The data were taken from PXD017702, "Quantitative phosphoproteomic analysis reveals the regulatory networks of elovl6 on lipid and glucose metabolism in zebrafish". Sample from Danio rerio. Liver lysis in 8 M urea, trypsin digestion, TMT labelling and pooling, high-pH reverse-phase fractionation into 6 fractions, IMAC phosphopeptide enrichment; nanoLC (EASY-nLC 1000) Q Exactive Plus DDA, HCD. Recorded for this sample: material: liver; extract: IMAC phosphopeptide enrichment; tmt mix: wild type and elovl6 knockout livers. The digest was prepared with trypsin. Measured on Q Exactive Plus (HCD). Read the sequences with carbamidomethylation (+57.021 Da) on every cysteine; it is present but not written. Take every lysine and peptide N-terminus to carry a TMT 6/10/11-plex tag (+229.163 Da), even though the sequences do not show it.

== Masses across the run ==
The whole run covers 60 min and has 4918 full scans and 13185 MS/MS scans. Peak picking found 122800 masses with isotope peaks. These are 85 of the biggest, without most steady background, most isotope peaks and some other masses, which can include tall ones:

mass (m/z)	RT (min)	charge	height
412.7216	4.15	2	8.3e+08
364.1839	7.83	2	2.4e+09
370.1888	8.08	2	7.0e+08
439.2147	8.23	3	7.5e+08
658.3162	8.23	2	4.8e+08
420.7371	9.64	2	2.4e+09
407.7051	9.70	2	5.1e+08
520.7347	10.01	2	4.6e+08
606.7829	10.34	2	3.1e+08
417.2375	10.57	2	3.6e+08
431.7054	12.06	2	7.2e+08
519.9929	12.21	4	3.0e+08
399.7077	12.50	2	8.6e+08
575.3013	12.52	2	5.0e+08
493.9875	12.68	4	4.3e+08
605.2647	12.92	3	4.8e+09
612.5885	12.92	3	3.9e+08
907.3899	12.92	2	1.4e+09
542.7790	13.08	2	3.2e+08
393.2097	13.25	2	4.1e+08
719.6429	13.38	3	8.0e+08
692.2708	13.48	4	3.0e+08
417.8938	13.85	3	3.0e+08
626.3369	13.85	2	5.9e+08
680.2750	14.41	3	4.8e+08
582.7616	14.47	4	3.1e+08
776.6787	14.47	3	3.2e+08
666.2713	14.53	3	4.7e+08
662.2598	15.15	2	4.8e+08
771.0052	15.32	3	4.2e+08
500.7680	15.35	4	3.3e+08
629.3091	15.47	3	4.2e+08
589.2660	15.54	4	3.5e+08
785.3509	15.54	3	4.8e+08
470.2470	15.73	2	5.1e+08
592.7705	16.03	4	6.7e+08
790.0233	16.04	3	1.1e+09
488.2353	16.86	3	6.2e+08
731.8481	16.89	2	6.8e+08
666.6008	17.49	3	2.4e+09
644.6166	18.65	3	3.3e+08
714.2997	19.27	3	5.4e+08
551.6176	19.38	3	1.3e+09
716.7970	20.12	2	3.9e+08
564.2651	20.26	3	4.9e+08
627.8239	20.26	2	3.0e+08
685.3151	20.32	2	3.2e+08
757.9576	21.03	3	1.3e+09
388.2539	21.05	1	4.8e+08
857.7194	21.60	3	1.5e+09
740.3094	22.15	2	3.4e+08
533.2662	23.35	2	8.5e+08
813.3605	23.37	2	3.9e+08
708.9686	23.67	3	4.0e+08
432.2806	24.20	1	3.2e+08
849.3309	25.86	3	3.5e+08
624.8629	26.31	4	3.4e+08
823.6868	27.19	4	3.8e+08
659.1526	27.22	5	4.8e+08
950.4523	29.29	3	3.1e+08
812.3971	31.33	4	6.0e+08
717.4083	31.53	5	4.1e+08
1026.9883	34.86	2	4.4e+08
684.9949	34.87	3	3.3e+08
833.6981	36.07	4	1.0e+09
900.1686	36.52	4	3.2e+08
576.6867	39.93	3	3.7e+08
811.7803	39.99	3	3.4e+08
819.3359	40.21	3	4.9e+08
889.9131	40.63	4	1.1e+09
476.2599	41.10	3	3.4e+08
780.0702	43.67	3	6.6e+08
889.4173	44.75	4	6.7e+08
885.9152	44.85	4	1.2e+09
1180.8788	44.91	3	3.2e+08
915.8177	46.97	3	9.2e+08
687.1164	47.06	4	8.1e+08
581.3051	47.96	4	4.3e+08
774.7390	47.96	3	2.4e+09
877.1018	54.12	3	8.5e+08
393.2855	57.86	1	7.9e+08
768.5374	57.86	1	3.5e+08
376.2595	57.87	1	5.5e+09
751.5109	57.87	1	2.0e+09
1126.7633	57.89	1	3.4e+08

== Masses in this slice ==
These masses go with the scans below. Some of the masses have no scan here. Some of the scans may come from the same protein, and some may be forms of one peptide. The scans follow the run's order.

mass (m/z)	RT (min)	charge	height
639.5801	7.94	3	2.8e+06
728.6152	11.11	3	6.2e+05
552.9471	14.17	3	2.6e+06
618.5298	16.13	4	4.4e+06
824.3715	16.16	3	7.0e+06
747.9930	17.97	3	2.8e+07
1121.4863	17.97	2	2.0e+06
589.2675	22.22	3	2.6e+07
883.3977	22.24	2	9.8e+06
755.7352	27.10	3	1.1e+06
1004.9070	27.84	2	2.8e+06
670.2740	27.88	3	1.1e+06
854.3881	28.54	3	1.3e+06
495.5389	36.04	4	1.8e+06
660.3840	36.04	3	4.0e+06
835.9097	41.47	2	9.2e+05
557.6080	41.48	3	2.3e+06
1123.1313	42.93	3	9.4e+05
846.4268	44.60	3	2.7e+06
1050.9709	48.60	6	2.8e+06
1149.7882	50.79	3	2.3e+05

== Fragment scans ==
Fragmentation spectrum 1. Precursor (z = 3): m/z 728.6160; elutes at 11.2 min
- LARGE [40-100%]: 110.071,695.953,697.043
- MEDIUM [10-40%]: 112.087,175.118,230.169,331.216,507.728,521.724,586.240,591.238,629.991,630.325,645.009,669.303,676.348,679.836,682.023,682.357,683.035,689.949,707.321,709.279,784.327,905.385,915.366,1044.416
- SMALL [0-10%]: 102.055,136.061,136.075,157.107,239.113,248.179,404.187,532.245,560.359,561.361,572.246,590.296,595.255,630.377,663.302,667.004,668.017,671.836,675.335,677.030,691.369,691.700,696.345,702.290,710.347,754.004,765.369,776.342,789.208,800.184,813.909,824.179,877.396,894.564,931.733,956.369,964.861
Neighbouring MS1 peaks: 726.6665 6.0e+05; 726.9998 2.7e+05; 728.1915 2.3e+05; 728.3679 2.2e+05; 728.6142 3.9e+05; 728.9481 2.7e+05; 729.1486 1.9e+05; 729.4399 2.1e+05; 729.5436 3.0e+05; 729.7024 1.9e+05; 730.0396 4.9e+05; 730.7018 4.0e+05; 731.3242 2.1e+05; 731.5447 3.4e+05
Ranked matches:
* TCTDS[Phospho]EHEMDHQNDR (confidence 95%)
Fragment matches: E immonium 102.055; H immonium 110.071; R-NH3 immonium 112.087; y1-H2O+ 157.107; y1+ 175.118; whole tag 230.169; b1+ 331.216; y3+ 404.187; b7-H3PO4++ 521.724; y4+ 532.245; b8-H3PO4++ 586.240; y9++ 591.238; y5+ 669.303; p-H3PO4+++ 695.953; b4+ 707.321; b10-H3PO4++ 709.279; b5-H3PO4+ 776.342; y6+ 784.327; b6-H3PO4+ 905.385; y7+ 915.366; b14-H3PO4++ 956.369; y8+ 1044.416

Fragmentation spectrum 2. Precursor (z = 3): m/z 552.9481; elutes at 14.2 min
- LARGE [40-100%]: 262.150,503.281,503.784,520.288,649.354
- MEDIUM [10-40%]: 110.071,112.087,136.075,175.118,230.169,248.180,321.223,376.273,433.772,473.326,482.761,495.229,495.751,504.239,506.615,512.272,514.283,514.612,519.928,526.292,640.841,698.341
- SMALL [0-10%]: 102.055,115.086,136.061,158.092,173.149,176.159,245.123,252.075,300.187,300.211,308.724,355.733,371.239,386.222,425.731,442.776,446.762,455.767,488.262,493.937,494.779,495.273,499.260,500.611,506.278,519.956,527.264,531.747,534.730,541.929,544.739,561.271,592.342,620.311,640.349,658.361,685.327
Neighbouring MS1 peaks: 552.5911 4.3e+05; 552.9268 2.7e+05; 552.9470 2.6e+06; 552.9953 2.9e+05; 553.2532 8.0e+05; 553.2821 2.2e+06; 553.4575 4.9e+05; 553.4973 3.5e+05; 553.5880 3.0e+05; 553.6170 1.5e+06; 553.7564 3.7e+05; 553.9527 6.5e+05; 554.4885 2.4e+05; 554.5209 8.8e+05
Ranked matches:
* VRRS[Phospho]ETLEDSR (confidence 90%)
* VRRSET[Phospho]LEDSR (confidence 10%)
Fragment matches for the first candidate: E immonium 102.055; R-NH3 immonium 112.087; y1-NH3+ 158.092; y1+ 175.118; whole tag 230.169; y2-NH3+ 245.123; y2+ 262.150; b3++ 321.223; b4-H3PO4++ 355.733; p-H3PO4+++ 520.288; b9-H3PO4++ 649.354; b9++ 698.341

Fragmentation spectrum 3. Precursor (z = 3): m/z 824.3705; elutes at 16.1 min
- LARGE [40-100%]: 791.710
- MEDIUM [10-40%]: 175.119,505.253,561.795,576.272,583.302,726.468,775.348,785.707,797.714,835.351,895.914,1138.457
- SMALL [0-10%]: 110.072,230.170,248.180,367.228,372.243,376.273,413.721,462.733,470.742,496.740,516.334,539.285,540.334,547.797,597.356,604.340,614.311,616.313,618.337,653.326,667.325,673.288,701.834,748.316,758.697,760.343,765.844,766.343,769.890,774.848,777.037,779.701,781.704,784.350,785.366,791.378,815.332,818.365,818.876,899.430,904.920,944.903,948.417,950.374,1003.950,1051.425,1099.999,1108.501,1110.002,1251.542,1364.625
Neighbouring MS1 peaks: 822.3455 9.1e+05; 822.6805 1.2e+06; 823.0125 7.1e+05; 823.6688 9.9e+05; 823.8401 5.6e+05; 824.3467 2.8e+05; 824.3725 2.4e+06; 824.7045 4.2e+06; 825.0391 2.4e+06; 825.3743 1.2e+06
Ranked matches:
* HTDSRNS[Phospho]LISTDSGN[Deamidated]GQSER (confidence 90%)
Fragment matches: H immonium 110.072; y1+ 175.119; whole tag 230.170; b1+ 367.228; b5++ 413.721; b6++ 470.742; b7-H3PO4++ 505.253; b8-H3PO4++ 561.795; y5+ 576.272; b3+ 583.302; b9-H3PO4++ 618.337; b9++ 667.325; y6-H2O+ 673.288; b10-H2O++ 701.834; y7+ 748.316; b12-H3PO4++ 769.890; p-H3PO4+++ 791.710; p-H2O+++ 818.365; b12++ 818.876; y8+ 835.351; y17-H3PO4++ 895.914; b15-H3PO4++ 899.430; y17++ 944.903; b15++ 948.417; y9+ 950.374; y19-H3PO4++ 1003.950; y10+ 1051.425; b19-H3PO4++ 1099.999; y11+ 1138.457; y12+ 1251.542; y13+ 1364.625

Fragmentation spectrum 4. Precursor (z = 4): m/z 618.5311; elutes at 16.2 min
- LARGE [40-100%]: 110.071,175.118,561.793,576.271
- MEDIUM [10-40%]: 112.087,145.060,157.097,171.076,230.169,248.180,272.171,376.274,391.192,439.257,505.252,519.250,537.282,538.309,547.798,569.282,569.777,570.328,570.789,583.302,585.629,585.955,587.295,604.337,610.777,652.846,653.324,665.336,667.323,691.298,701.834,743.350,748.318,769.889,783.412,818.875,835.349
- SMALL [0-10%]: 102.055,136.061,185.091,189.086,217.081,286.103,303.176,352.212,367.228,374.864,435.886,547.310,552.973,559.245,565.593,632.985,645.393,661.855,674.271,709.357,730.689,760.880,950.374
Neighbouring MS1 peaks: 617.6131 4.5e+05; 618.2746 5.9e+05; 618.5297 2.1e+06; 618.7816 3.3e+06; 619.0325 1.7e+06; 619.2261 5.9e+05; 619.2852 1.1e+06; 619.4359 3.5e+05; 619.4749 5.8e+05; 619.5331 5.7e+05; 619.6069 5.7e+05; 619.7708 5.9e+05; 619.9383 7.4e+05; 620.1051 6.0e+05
The same neutral mass as scan 3, at another charge and at about the same time. Shared peaks include scan 3's b3+, b9++, b12++, y1+, y5+, y7+, y8+ and y9+.
Ranked matches:
* HTDSRNS[Phospho]LISTDSGN[Deamidated]GQSER (confidence 90%)
Fragment matches: E immonium 102.055; H immonium 110.071; R-NH3 immonium 112.087; internal SG 145.060; internal ST-H2O 171.076; y1+ 175.118; internal ST 189.086; internal TD 217.081; whole tag 230.169; b1+ 367.228; y3+ 391.192; b7-H3PO4++ 505.252; y4+ 519.250; y5-NH3+ 559.245; b8-H3PO4++ 561.793; y5+ 576.271; b3+ 583.302; b8++ 610.777; b10-H3PO4++ 661.855; b9++ 667.323; y6-NH3+ 674.271; y6+ 691.298; b10-H2O++ 701.834; y7+ 748.318; b12-H3PO4++ 769.889; b12++ 818.875; y8+ 835.349; y9+ 950.374

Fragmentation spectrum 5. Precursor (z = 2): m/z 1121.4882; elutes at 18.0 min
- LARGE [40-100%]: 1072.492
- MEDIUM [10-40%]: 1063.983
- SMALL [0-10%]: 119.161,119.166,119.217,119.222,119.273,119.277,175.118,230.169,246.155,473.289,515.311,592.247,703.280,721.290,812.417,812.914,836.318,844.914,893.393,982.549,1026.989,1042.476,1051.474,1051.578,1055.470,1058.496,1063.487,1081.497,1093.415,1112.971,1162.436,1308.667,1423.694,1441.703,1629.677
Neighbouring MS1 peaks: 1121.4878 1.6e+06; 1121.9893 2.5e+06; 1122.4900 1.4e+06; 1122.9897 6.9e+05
Ranked matches:
* ERPAAVES[Phospho]AGEDEGCEAR (confidence 99%)
Fragment matches: y1+ 175.118; whole tag 230.169; y2+ 246.155; b2+ 515.311; y5+ 592.247; y6-H2O+ 703.280; y6+ 721.290; y7+ 836.318; y17-H3PO4++ 893.393; b7+ 982.549; b8-H3PO4+ 1051.578; p-H3PO4++ 1072.492; y10+ 1093.415; p-NH3++ 1112.971; y11-H3PO4+ 1162.436; b11-H3PO4+ 1308.667; b12-H3PO4+ 1423.694; y16-H3PO4+ 1629.677

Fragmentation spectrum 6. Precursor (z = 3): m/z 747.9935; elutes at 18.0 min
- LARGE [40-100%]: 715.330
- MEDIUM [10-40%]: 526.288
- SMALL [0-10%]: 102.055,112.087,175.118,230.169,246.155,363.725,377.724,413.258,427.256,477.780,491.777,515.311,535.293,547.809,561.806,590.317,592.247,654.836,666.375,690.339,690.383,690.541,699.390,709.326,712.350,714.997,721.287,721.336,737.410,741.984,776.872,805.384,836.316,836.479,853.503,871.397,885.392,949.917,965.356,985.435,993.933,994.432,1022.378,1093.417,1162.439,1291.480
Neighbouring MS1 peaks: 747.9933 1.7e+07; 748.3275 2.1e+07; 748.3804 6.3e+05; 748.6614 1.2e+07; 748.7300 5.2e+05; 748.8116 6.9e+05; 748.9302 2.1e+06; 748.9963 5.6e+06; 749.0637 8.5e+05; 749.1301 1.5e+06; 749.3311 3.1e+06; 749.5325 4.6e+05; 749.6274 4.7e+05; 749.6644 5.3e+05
Same neutral mass as scan 5, at another charge and at about the same time. The peaks in common include that scan's b2+, y1+, y2+, y5+, y6+, y7+ and y10+.
Ranked matches:
* ERPAAVES[Phospho]AGEDEGCEAR (confidence 99%)
Fragment matches: E immonium 102.055; R-NH3 immonium 112.087; y1+ 175.118; whole tag 230.169; y2+ 246.155; b5++ 377.724; b6++ 427.256; b7++ 491.777; b2+ 515.311; b8-H3PO4++ 526.288; b9-H3PO4++ 561.806; b10-H3PO4++ 590.317; y5+ 592.247; b11-H3PO4++ 654.836; b4-NH3+ 666.375; b12-H3PO4++ 712.350; p-H3PO4+++ 715.330; y6+ 721.287; b5-NH3+ 737.410; p-H2O+++ 741.984; b13-H3PO4++ 776.872; b14-H3PO4++ 805.384; y7+ 836.316; b6-NH3+ 836.479; b6+ 853.503; b15-H3PO4++ 885.392; b16-H3PO4++ 949.917; y8+ 965.356; b17-H3PO4++ 985.435; y9+ 1022.378; y10+ 1093.417; y11-H3PO4+ 1162.439; y12-H3PO4+ 1291.480

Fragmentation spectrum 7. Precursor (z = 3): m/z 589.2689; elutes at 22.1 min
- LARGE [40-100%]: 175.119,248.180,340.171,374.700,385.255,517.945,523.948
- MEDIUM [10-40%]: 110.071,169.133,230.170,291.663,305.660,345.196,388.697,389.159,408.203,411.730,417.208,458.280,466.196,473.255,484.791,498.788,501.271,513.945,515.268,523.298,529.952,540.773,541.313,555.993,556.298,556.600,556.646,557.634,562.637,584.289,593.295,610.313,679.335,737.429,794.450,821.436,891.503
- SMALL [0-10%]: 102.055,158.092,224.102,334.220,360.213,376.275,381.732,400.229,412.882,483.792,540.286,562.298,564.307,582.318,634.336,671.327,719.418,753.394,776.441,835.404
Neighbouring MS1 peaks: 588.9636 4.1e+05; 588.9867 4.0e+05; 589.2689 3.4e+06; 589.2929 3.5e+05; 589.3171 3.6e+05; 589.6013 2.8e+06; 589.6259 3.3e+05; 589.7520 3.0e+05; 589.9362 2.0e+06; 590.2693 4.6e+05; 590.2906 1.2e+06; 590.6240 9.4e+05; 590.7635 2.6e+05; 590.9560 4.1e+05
Ranked matches:
* DAGHS[Phospho]PGPVSS[Phospho]PLR (confidence 85%)
* DAGHS[Phospho]PGPVS[Phospho]SPLR (confidence 15%)
Fragment matches for the first candidate: H immonium 110.071; y1-NH3+ 158.092; y1+ 175.119; whole tag 230.170; b4++ 305.660; b5-H3PO4++ 340.171; b1+ 345.196; y3+ 385.255; b6-H3PO4++ 388.697; b5++ 389.159; b7-H3PO4++ 417.208; b7++ 466.196; b3+ 473.255; b9-H3PO4++ 515.268; y5-H3PO4+ 541.313; a4+ 582.318; b4+ 610.313; b5-H3PO4+ 679.335; y7-H3PO4+ 737.429; y8-H3PO4+ 794.450; y7+ 835.404; y9-H3PO4+ 891.503

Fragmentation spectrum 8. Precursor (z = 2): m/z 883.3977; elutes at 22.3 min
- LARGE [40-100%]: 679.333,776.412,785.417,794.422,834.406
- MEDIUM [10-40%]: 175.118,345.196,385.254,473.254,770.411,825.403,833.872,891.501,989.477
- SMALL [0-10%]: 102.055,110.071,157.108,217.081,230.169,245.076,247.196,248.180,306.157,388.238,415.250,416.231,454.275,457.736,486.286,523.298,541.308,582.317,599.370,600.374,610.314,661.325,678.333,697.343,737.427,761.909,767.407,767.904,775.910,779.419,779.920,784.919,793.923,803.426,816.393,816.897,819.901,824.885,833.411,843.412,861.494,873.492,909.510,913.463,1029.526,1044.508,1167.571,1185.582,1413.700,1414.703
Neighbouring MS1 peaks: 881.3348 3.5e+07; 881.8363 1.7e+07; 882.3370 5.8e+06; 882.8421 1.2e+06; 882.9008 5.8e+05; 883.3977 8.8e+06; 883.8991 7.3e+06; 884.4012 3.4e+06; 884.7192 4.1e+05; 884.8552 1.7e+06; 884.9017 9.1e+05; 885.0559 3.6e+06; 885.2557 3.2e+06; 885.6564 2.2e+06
The same neutral mass as scan 7, at another charge and at about the same time. Shared peaks include that scan's b1+, b3+, b4+, y1+ and y3+.
Ranked matches:
* DAGHS[Phospho]PGPVSS[Phospho]PLR (confidence 95%)
Fragment matches: H immonium 110.071; y1-H2O+ 157.108; y1+ 175.118; whole tag 230.169; b1+ 345.196; y3+ 385.254; a2+ 388.238; b2+ 416.231; y4-H3PO4+ 454.275; b3+ 473.254; y5-H3PO4+ 541.308; a4+ 582.317; b4+ 610.314; b5-H3PO4+ 679.333; y7-H3PO4+ 737.427; b7-H3PO4+ 833.411; p-H3PO4++ 834.406; y9-H3PO4+ 891.501; y9+ 989.477; b9-H3PO4+ 1029.526

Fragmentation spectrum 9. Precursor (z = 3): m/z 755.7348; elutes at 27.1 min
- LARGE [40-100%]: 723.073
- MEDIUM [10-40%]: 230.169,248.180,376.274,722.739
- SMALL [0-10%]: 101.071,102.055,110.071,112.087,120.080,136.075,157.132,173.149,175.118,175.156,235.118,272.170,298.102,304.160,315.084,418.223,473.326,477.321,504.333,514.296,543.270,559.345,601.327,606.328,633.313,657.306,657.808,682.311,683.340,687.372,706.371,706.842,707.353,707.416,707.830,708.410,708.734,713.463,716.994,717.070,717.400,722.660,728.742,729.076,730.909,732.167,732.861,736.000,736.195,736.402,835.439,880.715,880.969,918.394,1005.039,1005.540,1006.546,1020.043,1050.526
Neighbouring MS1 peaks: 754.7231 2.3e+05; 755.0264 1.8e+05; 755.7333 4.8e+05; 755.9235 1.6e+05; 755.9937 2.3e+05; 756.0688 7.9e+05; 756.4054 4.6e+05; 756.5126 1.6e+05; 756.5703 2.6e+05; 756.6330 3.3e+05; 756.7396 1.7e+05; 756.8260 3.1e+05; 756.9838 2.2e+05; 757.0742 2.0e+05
Ranked matches:
* KGS[Phospho]TFRPMDTETK (confidence 60%)
* KGST[Phospho]FRPMDTETK (confidence 15%)
Fragment matches for the first candidate: E immonium 102.055; R-NH3 immonium 112.087; F immonium 120.080; whole tag 230.169; y1+ 376.274; y2+ 477.321; b6-H3PO4++ 559.345; y4+ 707.416; b3-H3PO4+ 713.463; p-H3PO4+++ 723.073; b9-H3PO4++ 730.909; y7+ 1050.526

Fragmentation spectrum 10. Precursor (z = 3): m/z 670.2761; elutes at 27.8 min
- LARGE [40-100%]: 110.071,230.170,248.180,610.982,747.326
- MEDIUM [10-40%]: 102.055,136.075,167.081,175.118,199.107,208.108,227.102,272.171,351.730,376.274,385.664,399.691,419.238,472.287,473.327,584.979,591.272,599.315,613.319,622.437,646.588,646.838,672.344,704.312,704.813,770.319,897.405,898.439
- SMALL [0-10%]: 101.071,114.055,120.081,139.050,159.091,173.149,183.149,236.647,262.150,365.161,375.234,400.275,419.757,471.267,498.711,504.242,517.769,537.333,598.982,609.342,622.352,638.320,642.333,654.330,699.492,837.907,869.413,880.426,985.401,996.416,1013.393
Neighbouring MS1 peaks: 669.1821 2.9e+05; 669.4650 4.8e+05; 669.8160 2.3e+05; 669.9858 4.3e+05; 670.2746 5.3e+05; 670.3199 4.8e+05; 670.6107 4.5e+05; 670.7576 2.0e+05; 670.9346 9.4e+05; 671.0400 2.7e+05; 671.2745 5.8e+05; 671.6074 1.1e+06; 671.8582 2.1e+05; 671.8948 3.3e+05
Ranked matches:
* CGGSSS[Phospho]PAPEPSS[Phospho]PFR (confidence 55%)
* CGGSS[Phospho]SPAPEPSS[Phospho]PFR (confidence 20%)
* CGGSSS[Phospho]PAPEPS[Phospho]SPFR (confidence 10%)
Fragment matches for the first candidate: E immonium 102.055; F immonium 120.081; y1+ 175.118; whole tag 230.170; y6++ 385.664; y3+ 419.238; y8++ 498.711; b3+ 504.242; b4+ 591.272; y6-H3PO4+ 672.344; b6-H3PO4+ 747.326; y6+ 770.319; y8-H3PO4+ 898.439; a8+ 985.401; y8+ 996.416; b8+ 1013.393

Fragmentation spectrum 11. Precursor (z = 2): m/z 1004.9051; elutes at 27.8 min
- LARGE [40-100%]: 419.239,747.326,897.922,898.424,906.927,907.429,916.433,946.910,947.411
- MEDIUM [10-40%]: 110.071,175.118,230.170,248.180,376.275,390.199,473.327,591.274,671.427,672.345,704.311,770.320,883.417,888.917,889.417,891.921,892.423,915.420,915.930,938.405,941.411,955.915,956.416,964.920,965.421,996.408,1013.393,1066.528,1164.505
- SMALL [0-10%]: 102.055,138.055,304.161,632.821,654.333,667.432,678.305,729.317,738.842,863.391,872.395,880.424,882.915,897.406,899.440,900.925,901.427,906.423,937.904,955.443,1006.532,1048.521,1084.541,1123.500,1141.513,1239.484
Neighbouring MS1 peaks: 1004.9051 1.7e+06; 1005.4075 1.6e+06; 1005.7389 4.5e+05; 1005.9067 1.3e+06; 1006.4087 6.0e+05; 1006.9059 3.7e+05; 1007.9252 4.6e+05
Ranked matches:
* CGGSSS[Phospho]PAPEPSS[Phospho]PFR (confidence 90%)
* CGGSSS[Phospho]PAPEPS[Phospho]SPFR (confidence 5%)
Fragment matches for the first candidate: E immonium 102.055; y1+ 175.118; whole tag 230.170; b1+ 390.199; y3+ 419.239; b4+ 591.274; y6-H3PO4+ 672.345; b5+ 678.305; b6-H3PO4+ 747.326; y6+ 770.320; b8-H3PO4+ 915.420; p-H3PO4++ 955.915; p-H3PO4++ isotope 956.416; y8+ 996.408; b8+ 1013.393; y10-H3PO4+ 1066.528; b10-H3PO4+ 1141.513; y10+ 1164.505; b10+ 1239.484

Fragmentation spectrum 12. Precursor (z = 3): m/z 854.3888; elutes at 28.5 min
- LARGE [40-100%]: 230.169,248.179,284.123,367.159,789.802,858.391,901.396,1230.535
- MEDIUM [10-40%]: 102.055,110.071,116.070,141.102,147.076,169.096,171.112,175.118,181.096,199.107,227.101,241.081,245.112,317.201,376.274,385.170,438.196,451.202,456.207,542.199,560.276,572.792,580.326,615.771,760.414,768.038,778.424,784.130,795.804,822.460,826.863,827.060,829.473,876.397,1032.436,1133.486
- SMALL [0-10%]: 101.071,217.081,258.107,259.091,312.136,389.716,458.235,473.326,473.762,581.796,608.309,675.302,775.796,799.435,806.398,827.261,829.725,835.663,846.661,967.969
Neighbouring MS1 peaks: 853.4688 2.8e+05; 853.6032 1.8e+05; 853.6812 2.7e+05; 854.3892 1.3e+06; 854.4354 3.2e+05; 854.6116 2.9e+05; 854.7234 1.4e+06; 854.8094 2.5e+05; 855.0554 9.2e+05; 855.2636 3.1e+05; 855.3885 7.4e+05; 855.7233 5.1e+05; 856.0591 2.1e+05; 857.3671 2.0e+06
Ranked matches:
* SPPS[Phospho]PTPADTAPTMPEDNRPSS (confidence 90%)
Fragment matches: E immonium 102.055; whole tag 230.169; internal PAD 284.123; b1+ 317.201; internal TPAD 385.170; y8++ 451.202; internal PADTA 456.207; y5+ 560.276; b4-H3PO4+ 580.326; y11++ 615.771; y6+ 675.302; b6-H3PO4+ 778.424; b6-H2O+ 858.391; b6+ 876.397; y8+ 901.396; y9+ 1032.436; y10+ 1133.486; y11+ 1230.535

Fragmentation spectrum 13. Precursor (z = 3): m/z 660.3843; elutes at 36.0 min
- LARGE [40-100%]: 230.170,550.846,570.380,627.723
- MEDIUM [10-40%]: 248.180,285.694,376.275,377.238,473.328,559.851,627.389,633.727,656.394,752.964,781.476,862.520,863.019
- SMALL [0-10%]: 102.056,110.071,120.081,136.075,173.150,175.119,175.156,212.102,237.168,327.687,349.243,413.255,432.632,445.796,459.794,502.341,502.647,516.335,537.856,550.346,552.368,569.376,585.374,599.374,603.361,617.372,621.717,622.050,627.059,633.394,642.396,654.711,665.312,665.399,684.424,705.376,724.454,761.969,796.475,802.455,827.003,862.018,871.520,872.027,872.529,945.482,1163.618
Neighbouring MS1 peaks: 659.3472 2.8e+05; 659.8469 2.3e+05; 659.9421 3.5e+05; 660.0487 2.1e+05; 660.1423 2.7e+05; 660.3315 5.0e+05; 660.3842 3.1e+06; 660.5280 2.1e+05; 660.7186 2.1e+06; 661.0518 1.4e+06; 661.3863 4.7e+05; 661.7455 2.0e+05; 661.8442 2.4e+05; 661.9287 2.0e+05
Ranked matches:
* FPSKLS[Phospho]PNPPK (confidence 95%)
Fragment matches: F immonium 120.081; internal PN 212.102; whole tag 230.170; y2++ 237.168; y3++ 285.694; a1+ 349.243; y1+ 376.275; b1+ 377.238; b4++ 459.794; y2+ 473.328; b5++ 516.335; b6-H3PO4++ 550.846; y3-H2O+ 552.368; y3+ 570.380; b7-H3PO4++ 599.374; p-H3PO4+++ 627.723; p-NH3+++ 654.711; b8-H3PO4++ 656.394; y4+ 684.424; b8++ 705.376; y10-H3PO4++ 752.964; y5+ 781.476

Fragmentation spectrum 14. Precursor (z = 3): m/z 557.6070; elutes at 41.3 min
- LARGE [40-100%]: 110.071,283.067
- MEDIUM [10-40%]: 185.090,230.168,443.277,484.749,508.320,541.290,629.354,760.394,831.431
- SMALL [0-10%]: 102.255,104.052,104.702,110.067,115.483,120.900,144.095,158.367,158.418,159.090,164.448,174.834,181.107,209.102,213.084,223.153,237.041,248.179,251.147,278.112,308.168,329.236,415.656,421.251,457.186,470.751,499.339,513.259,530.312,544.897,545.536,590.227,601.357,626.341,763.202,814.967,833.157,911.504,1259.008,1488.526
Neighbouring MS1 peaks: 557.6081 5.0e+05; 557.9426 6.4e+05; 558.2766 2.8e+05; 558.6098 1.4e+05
Ranked matches:
* VNWMAHIVAHPS[Phospho] (confidence 99%)
Fragment matches: M immonium 104.052; H immonium 110.071; W immonium 159.090; internal AH-CO 181.107; y2-H3PO4+ 185.090; internal AH 209.102; internal HI-CO 223.153; whole tag 230.168; internal HI 251.147; y2+ 283.067; internal VAH 308.168; b1+ 329.236; internal AHIV 421.251; b2+ 443.277; b6++ 484.749; b7++ 541.290; y5+ 590.227; a3+ 601.357; b9++ 626.341; b3+ 629.354; b4+ 760.394; b5+ 831.431

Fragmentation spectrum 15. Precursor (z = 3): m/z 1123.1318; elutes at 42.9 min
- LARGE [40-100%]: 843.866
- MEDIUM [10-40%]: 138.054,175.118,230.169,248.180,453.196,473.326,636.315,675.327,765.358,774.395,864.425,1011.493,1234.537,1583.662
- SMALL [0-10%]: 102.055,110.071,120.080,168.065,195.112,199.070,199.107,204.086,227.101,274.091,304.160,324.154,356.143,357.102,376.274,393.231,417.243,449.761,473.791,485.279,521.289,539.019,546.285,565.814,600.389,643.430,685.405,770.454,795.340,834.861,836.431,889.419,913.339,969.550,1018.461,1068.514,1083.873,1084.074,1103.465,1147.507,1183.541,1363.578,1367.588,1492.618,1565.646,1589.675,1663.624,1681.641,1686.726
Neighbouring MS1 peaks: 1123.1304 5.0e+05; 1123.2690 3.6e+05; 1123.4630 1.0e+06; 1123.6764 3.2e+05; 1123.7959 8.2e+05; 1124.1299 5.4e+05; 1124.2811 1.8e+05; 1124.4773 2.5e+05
Ranked matches:
* YQDEVFGDS[Phospho]DSEPPEESEEDVEELER (confidence 80%)
* YQDEVFGDSDS[Phospho]EPPEESEEDVEELER (confidence 20%)
Fragment matches for the first candidate: E immonium 102.055; F immonium 120.080; y1+ 175.118; internal PP 195.112; internal EP-CO 199.107; internal EP 227.101; whole tag 230.169; y2+ 304.160; internal EPP 324.154; internal PEE 356.143; b1+ 393.231; y3+ 417.243; internal EPPE 453.196; b2+ 521.289; y4+ 546.285; b3+ 636.315; y5+ 675.327; b4+ 765.358; y6+ 774.395; y13++ 795.340; y14-H2O++ 834.861; a5+ 836.431; y14++ 843.866; b5+ 864.425; y7+ 889.419; b6+ 1011.493; y8+ 1018.461; b7+ 1068.514; y9+ 1147.507; b8+ 1183.541; y10+ 1234.537; y11+ 1363.578; b10-H3PO4+ 1367.588; y12+ 1492.618; b12-H3PO4+ 1583.662; y13+ 1589.675; b12-H2O+ 1663.624; b12+ 1681.641; y14+ 1686.726

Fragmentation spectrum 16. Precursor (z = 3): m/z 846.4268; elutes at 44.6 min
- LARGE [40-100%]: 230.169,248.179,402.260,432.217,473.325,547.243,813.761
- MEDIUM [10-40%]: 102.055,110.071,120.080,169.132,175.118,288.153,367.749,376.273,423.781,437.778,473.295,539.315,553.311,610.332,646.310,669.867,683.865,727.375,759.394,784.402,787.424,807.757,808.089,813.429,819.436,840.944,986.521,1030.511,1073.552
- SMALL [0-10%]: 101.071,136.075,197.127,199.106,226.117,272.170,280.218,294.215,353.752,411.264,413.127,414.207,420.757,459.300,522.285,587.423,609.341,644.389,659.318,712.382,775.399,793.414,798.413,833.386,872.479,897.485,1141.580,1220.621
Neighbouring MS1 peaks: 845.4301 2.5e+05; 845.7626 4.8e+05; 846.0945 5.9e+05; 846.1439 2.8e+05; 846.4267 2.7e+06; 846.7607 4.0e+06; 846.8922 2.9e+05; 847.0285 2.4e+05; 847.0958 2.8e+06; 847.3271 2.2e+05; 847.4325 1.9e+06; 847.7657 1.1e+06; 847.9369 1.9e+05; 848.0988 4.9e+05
Ranked matches:
* KFSAACNFS[Phospho]NILVN[Deamidated]QER (confidence 70%)
Fragment matches: Q immonium 101.071; E immonium 102.055; F immonium 120.080; y1+ 175.118; whole tag 230.169; b1++ 294.215; b2++ 367.749; b3-H2O++ 402.260; b3++ 411.264; y3-H2O+ 414.207; y3+ 432.217; b4-H2O++ 437.778; b5-H2O++ 473.295; y4+ 547.243; b6-H2O++ 553.311; b1+ 587.423; b7-H2O++ 610.332; y5+ 646.310; b8-H2O++ 683.865; b9-H3PO4++ 727.375; y6+ 759.394; b10-H3PO4++ 784.402; p-H3PO4+++ 813.761; b10++ 833.386; b11-H3PO4++ 840.944; y7+ 872.479; b12-H3PO4++ 897.485; y8+ 986.521

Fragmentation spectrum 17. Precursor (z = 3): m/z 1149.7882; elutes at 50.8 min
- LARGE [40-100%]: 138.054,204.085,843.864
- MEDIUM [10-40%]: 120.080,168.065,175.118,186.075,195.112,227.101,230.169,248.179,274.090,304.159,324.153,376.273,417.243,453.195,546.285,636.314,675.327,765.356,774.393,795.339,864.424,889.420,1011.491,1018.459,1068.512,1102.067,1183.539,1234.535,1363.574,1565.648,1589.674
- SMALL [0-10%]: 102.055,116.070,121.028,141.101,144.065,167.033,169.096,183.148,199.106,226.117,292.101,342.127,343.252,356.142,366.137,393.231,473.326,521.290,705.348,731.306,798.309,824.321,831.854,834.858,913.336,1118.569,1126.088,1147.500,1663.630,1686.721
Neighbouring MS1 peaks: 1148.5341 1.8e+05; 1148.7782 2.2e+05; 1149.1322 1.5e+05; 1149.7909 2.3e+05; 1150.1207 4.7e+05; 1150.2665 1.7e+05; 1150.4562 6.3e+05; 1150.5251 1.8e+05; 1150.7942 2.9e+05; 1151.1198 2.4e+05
Ranked matches:
* YQDEVFGDS[Phospho]DS[Phospho]EPPEESEEDVEELER (confidence 99%)
Fragment matches: E immonium 102.055; F immonium 120.080; y1+ 175.118; internal PP 195.112; internal EP-CO 199.106; internal EP 227.101; whole tag 230.169; y2+ 304.159; internal EPP 324.153; internal PEE 356.142; b1+ 393.231; y3+ 417.243; internal EPPE 453.195; b2+ 521.290; y4+ 546.285; b3+ 636.314; y5+ 675.327; b4+ 765.356; y6+ 774.393; y13++ 795.339; y14-H2O++ 834.858; y14++ 843.864; b5+ 864.424; y7+ 889.420; b6+ 1011.491; y8+ 1018.459; b7+ 1068.512; y9+ 1147.500; b8+ 1183.539; y10+ 1234.535; y11+ 1363.574; y13+ 1589.674; b12-H3PO4+ 1663.630; y14+ 1686.721

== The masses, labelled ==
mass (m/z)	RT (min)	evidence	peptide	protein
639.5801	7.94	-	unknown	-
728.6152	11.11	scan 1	TCTDS[Phospho]EHEMDHQNDR	tbx2b
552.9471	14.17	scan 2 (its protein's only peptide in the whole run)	VRRS[Phospho]ETLEDSR (site uncertain)	slc30a1a (rests on one peptide)
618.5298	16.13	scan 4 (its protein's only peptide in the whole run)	HTDSRNS[Phospho]LISTDSGN[Deamidated]GQSER	Dedicator of cytokinesis protein 9 isoform X1 (A0AC58GFE9) (rests on one peptide)
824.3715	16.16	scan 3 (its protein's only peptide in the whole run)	HTDSRNS[Phospho]LISTDSGN[Deamidated]GQSER	Dedicator of cytokinesis protein 9 isoform X1 (A0AC58GFE9) (rests on one peptide)
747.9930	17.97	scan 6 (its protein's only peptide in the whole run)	ERPAAVES[Phospho]AGEDEGCEAR	ripor1 (rests on one peptide)
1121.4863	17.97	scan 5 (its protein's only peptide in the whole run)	ERPAAVES[Phospho]AGEDEGCEAR	ripor1 (rests on one peptide)
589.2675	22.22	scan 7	DAGHS[Phospho]PGPVSS[Phospho]PLR (site uncertain)	tbx2b
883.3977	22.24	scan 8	DAGHS[Phospho]PGPVSS[Phospho]PLR	tbx2b
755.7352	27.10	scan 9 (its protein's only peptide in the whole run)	KGS[Phospho]TFRPMDTETK (uncertain)	dcbld1, if the peptide is right (rests on one peptide)
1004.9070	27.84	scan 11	CGGSSS[Phospho]PAPEPSS[Phospho]PFR (site uncertain)	tbx2b
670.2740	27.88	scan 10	CGGSSS[Phospho]PAPEPSS[Phospho]PFR (site uncertain)	tbx2b
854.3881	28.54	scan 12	SPPS[Phospho]PTPADTAPTMPEDNRPSS	g3bp1
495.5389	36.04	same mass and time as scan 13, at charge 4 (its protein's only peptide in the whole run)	FPSKLS[Phospho]PNPPK	pdlim2 (rests on one peptide)
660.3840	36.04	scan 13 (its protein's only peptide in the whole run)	FPSKLS[Phospho]PNPPK	pdlim2 (rests on one peptide)
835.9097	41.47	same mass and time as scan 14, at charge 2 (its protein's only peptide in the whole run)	VNWMAHIVAHPS[Phospho]	pik3cb (rests on one peptide)
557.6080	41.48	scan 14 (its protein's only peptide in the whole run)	VNWMAHIVAHPS[Phospho]	pik3cb (rests on one peptide)
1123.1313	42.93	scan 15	YQDEVFGDS[Phospho]DSEPPEESEEDVEELER (site uncertain)	g3bp1
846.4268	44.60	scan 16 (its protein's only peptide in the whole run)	KFSAACNFS[Phospho]NILVN[Deamidated]QER (uncertain)	eepd1, if the peptide is right (rests on one peptide)
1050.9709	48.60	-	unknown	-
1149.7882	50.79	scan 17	YQDEVFGDS[Phospho]DS[Phospho]EPPEESEEDVEELER	g3bp1

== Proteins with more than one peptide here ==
- Scans 1, 7, 8, 10 and 11: 3 peptides of T-box transcription factor TBX2b (tbx2b, Q7ZTU9). These scans cover residues 321-334 and 344-374 of its 687 residues.
- Scans 12, 15 and 17: 2 peptides of Ras GTPase-activating protein-binding protein 1 isoform X1 (g3bp1, A0A8M2BKD5). These scans cover residues 133-158 and 230-251 of its 485 residues.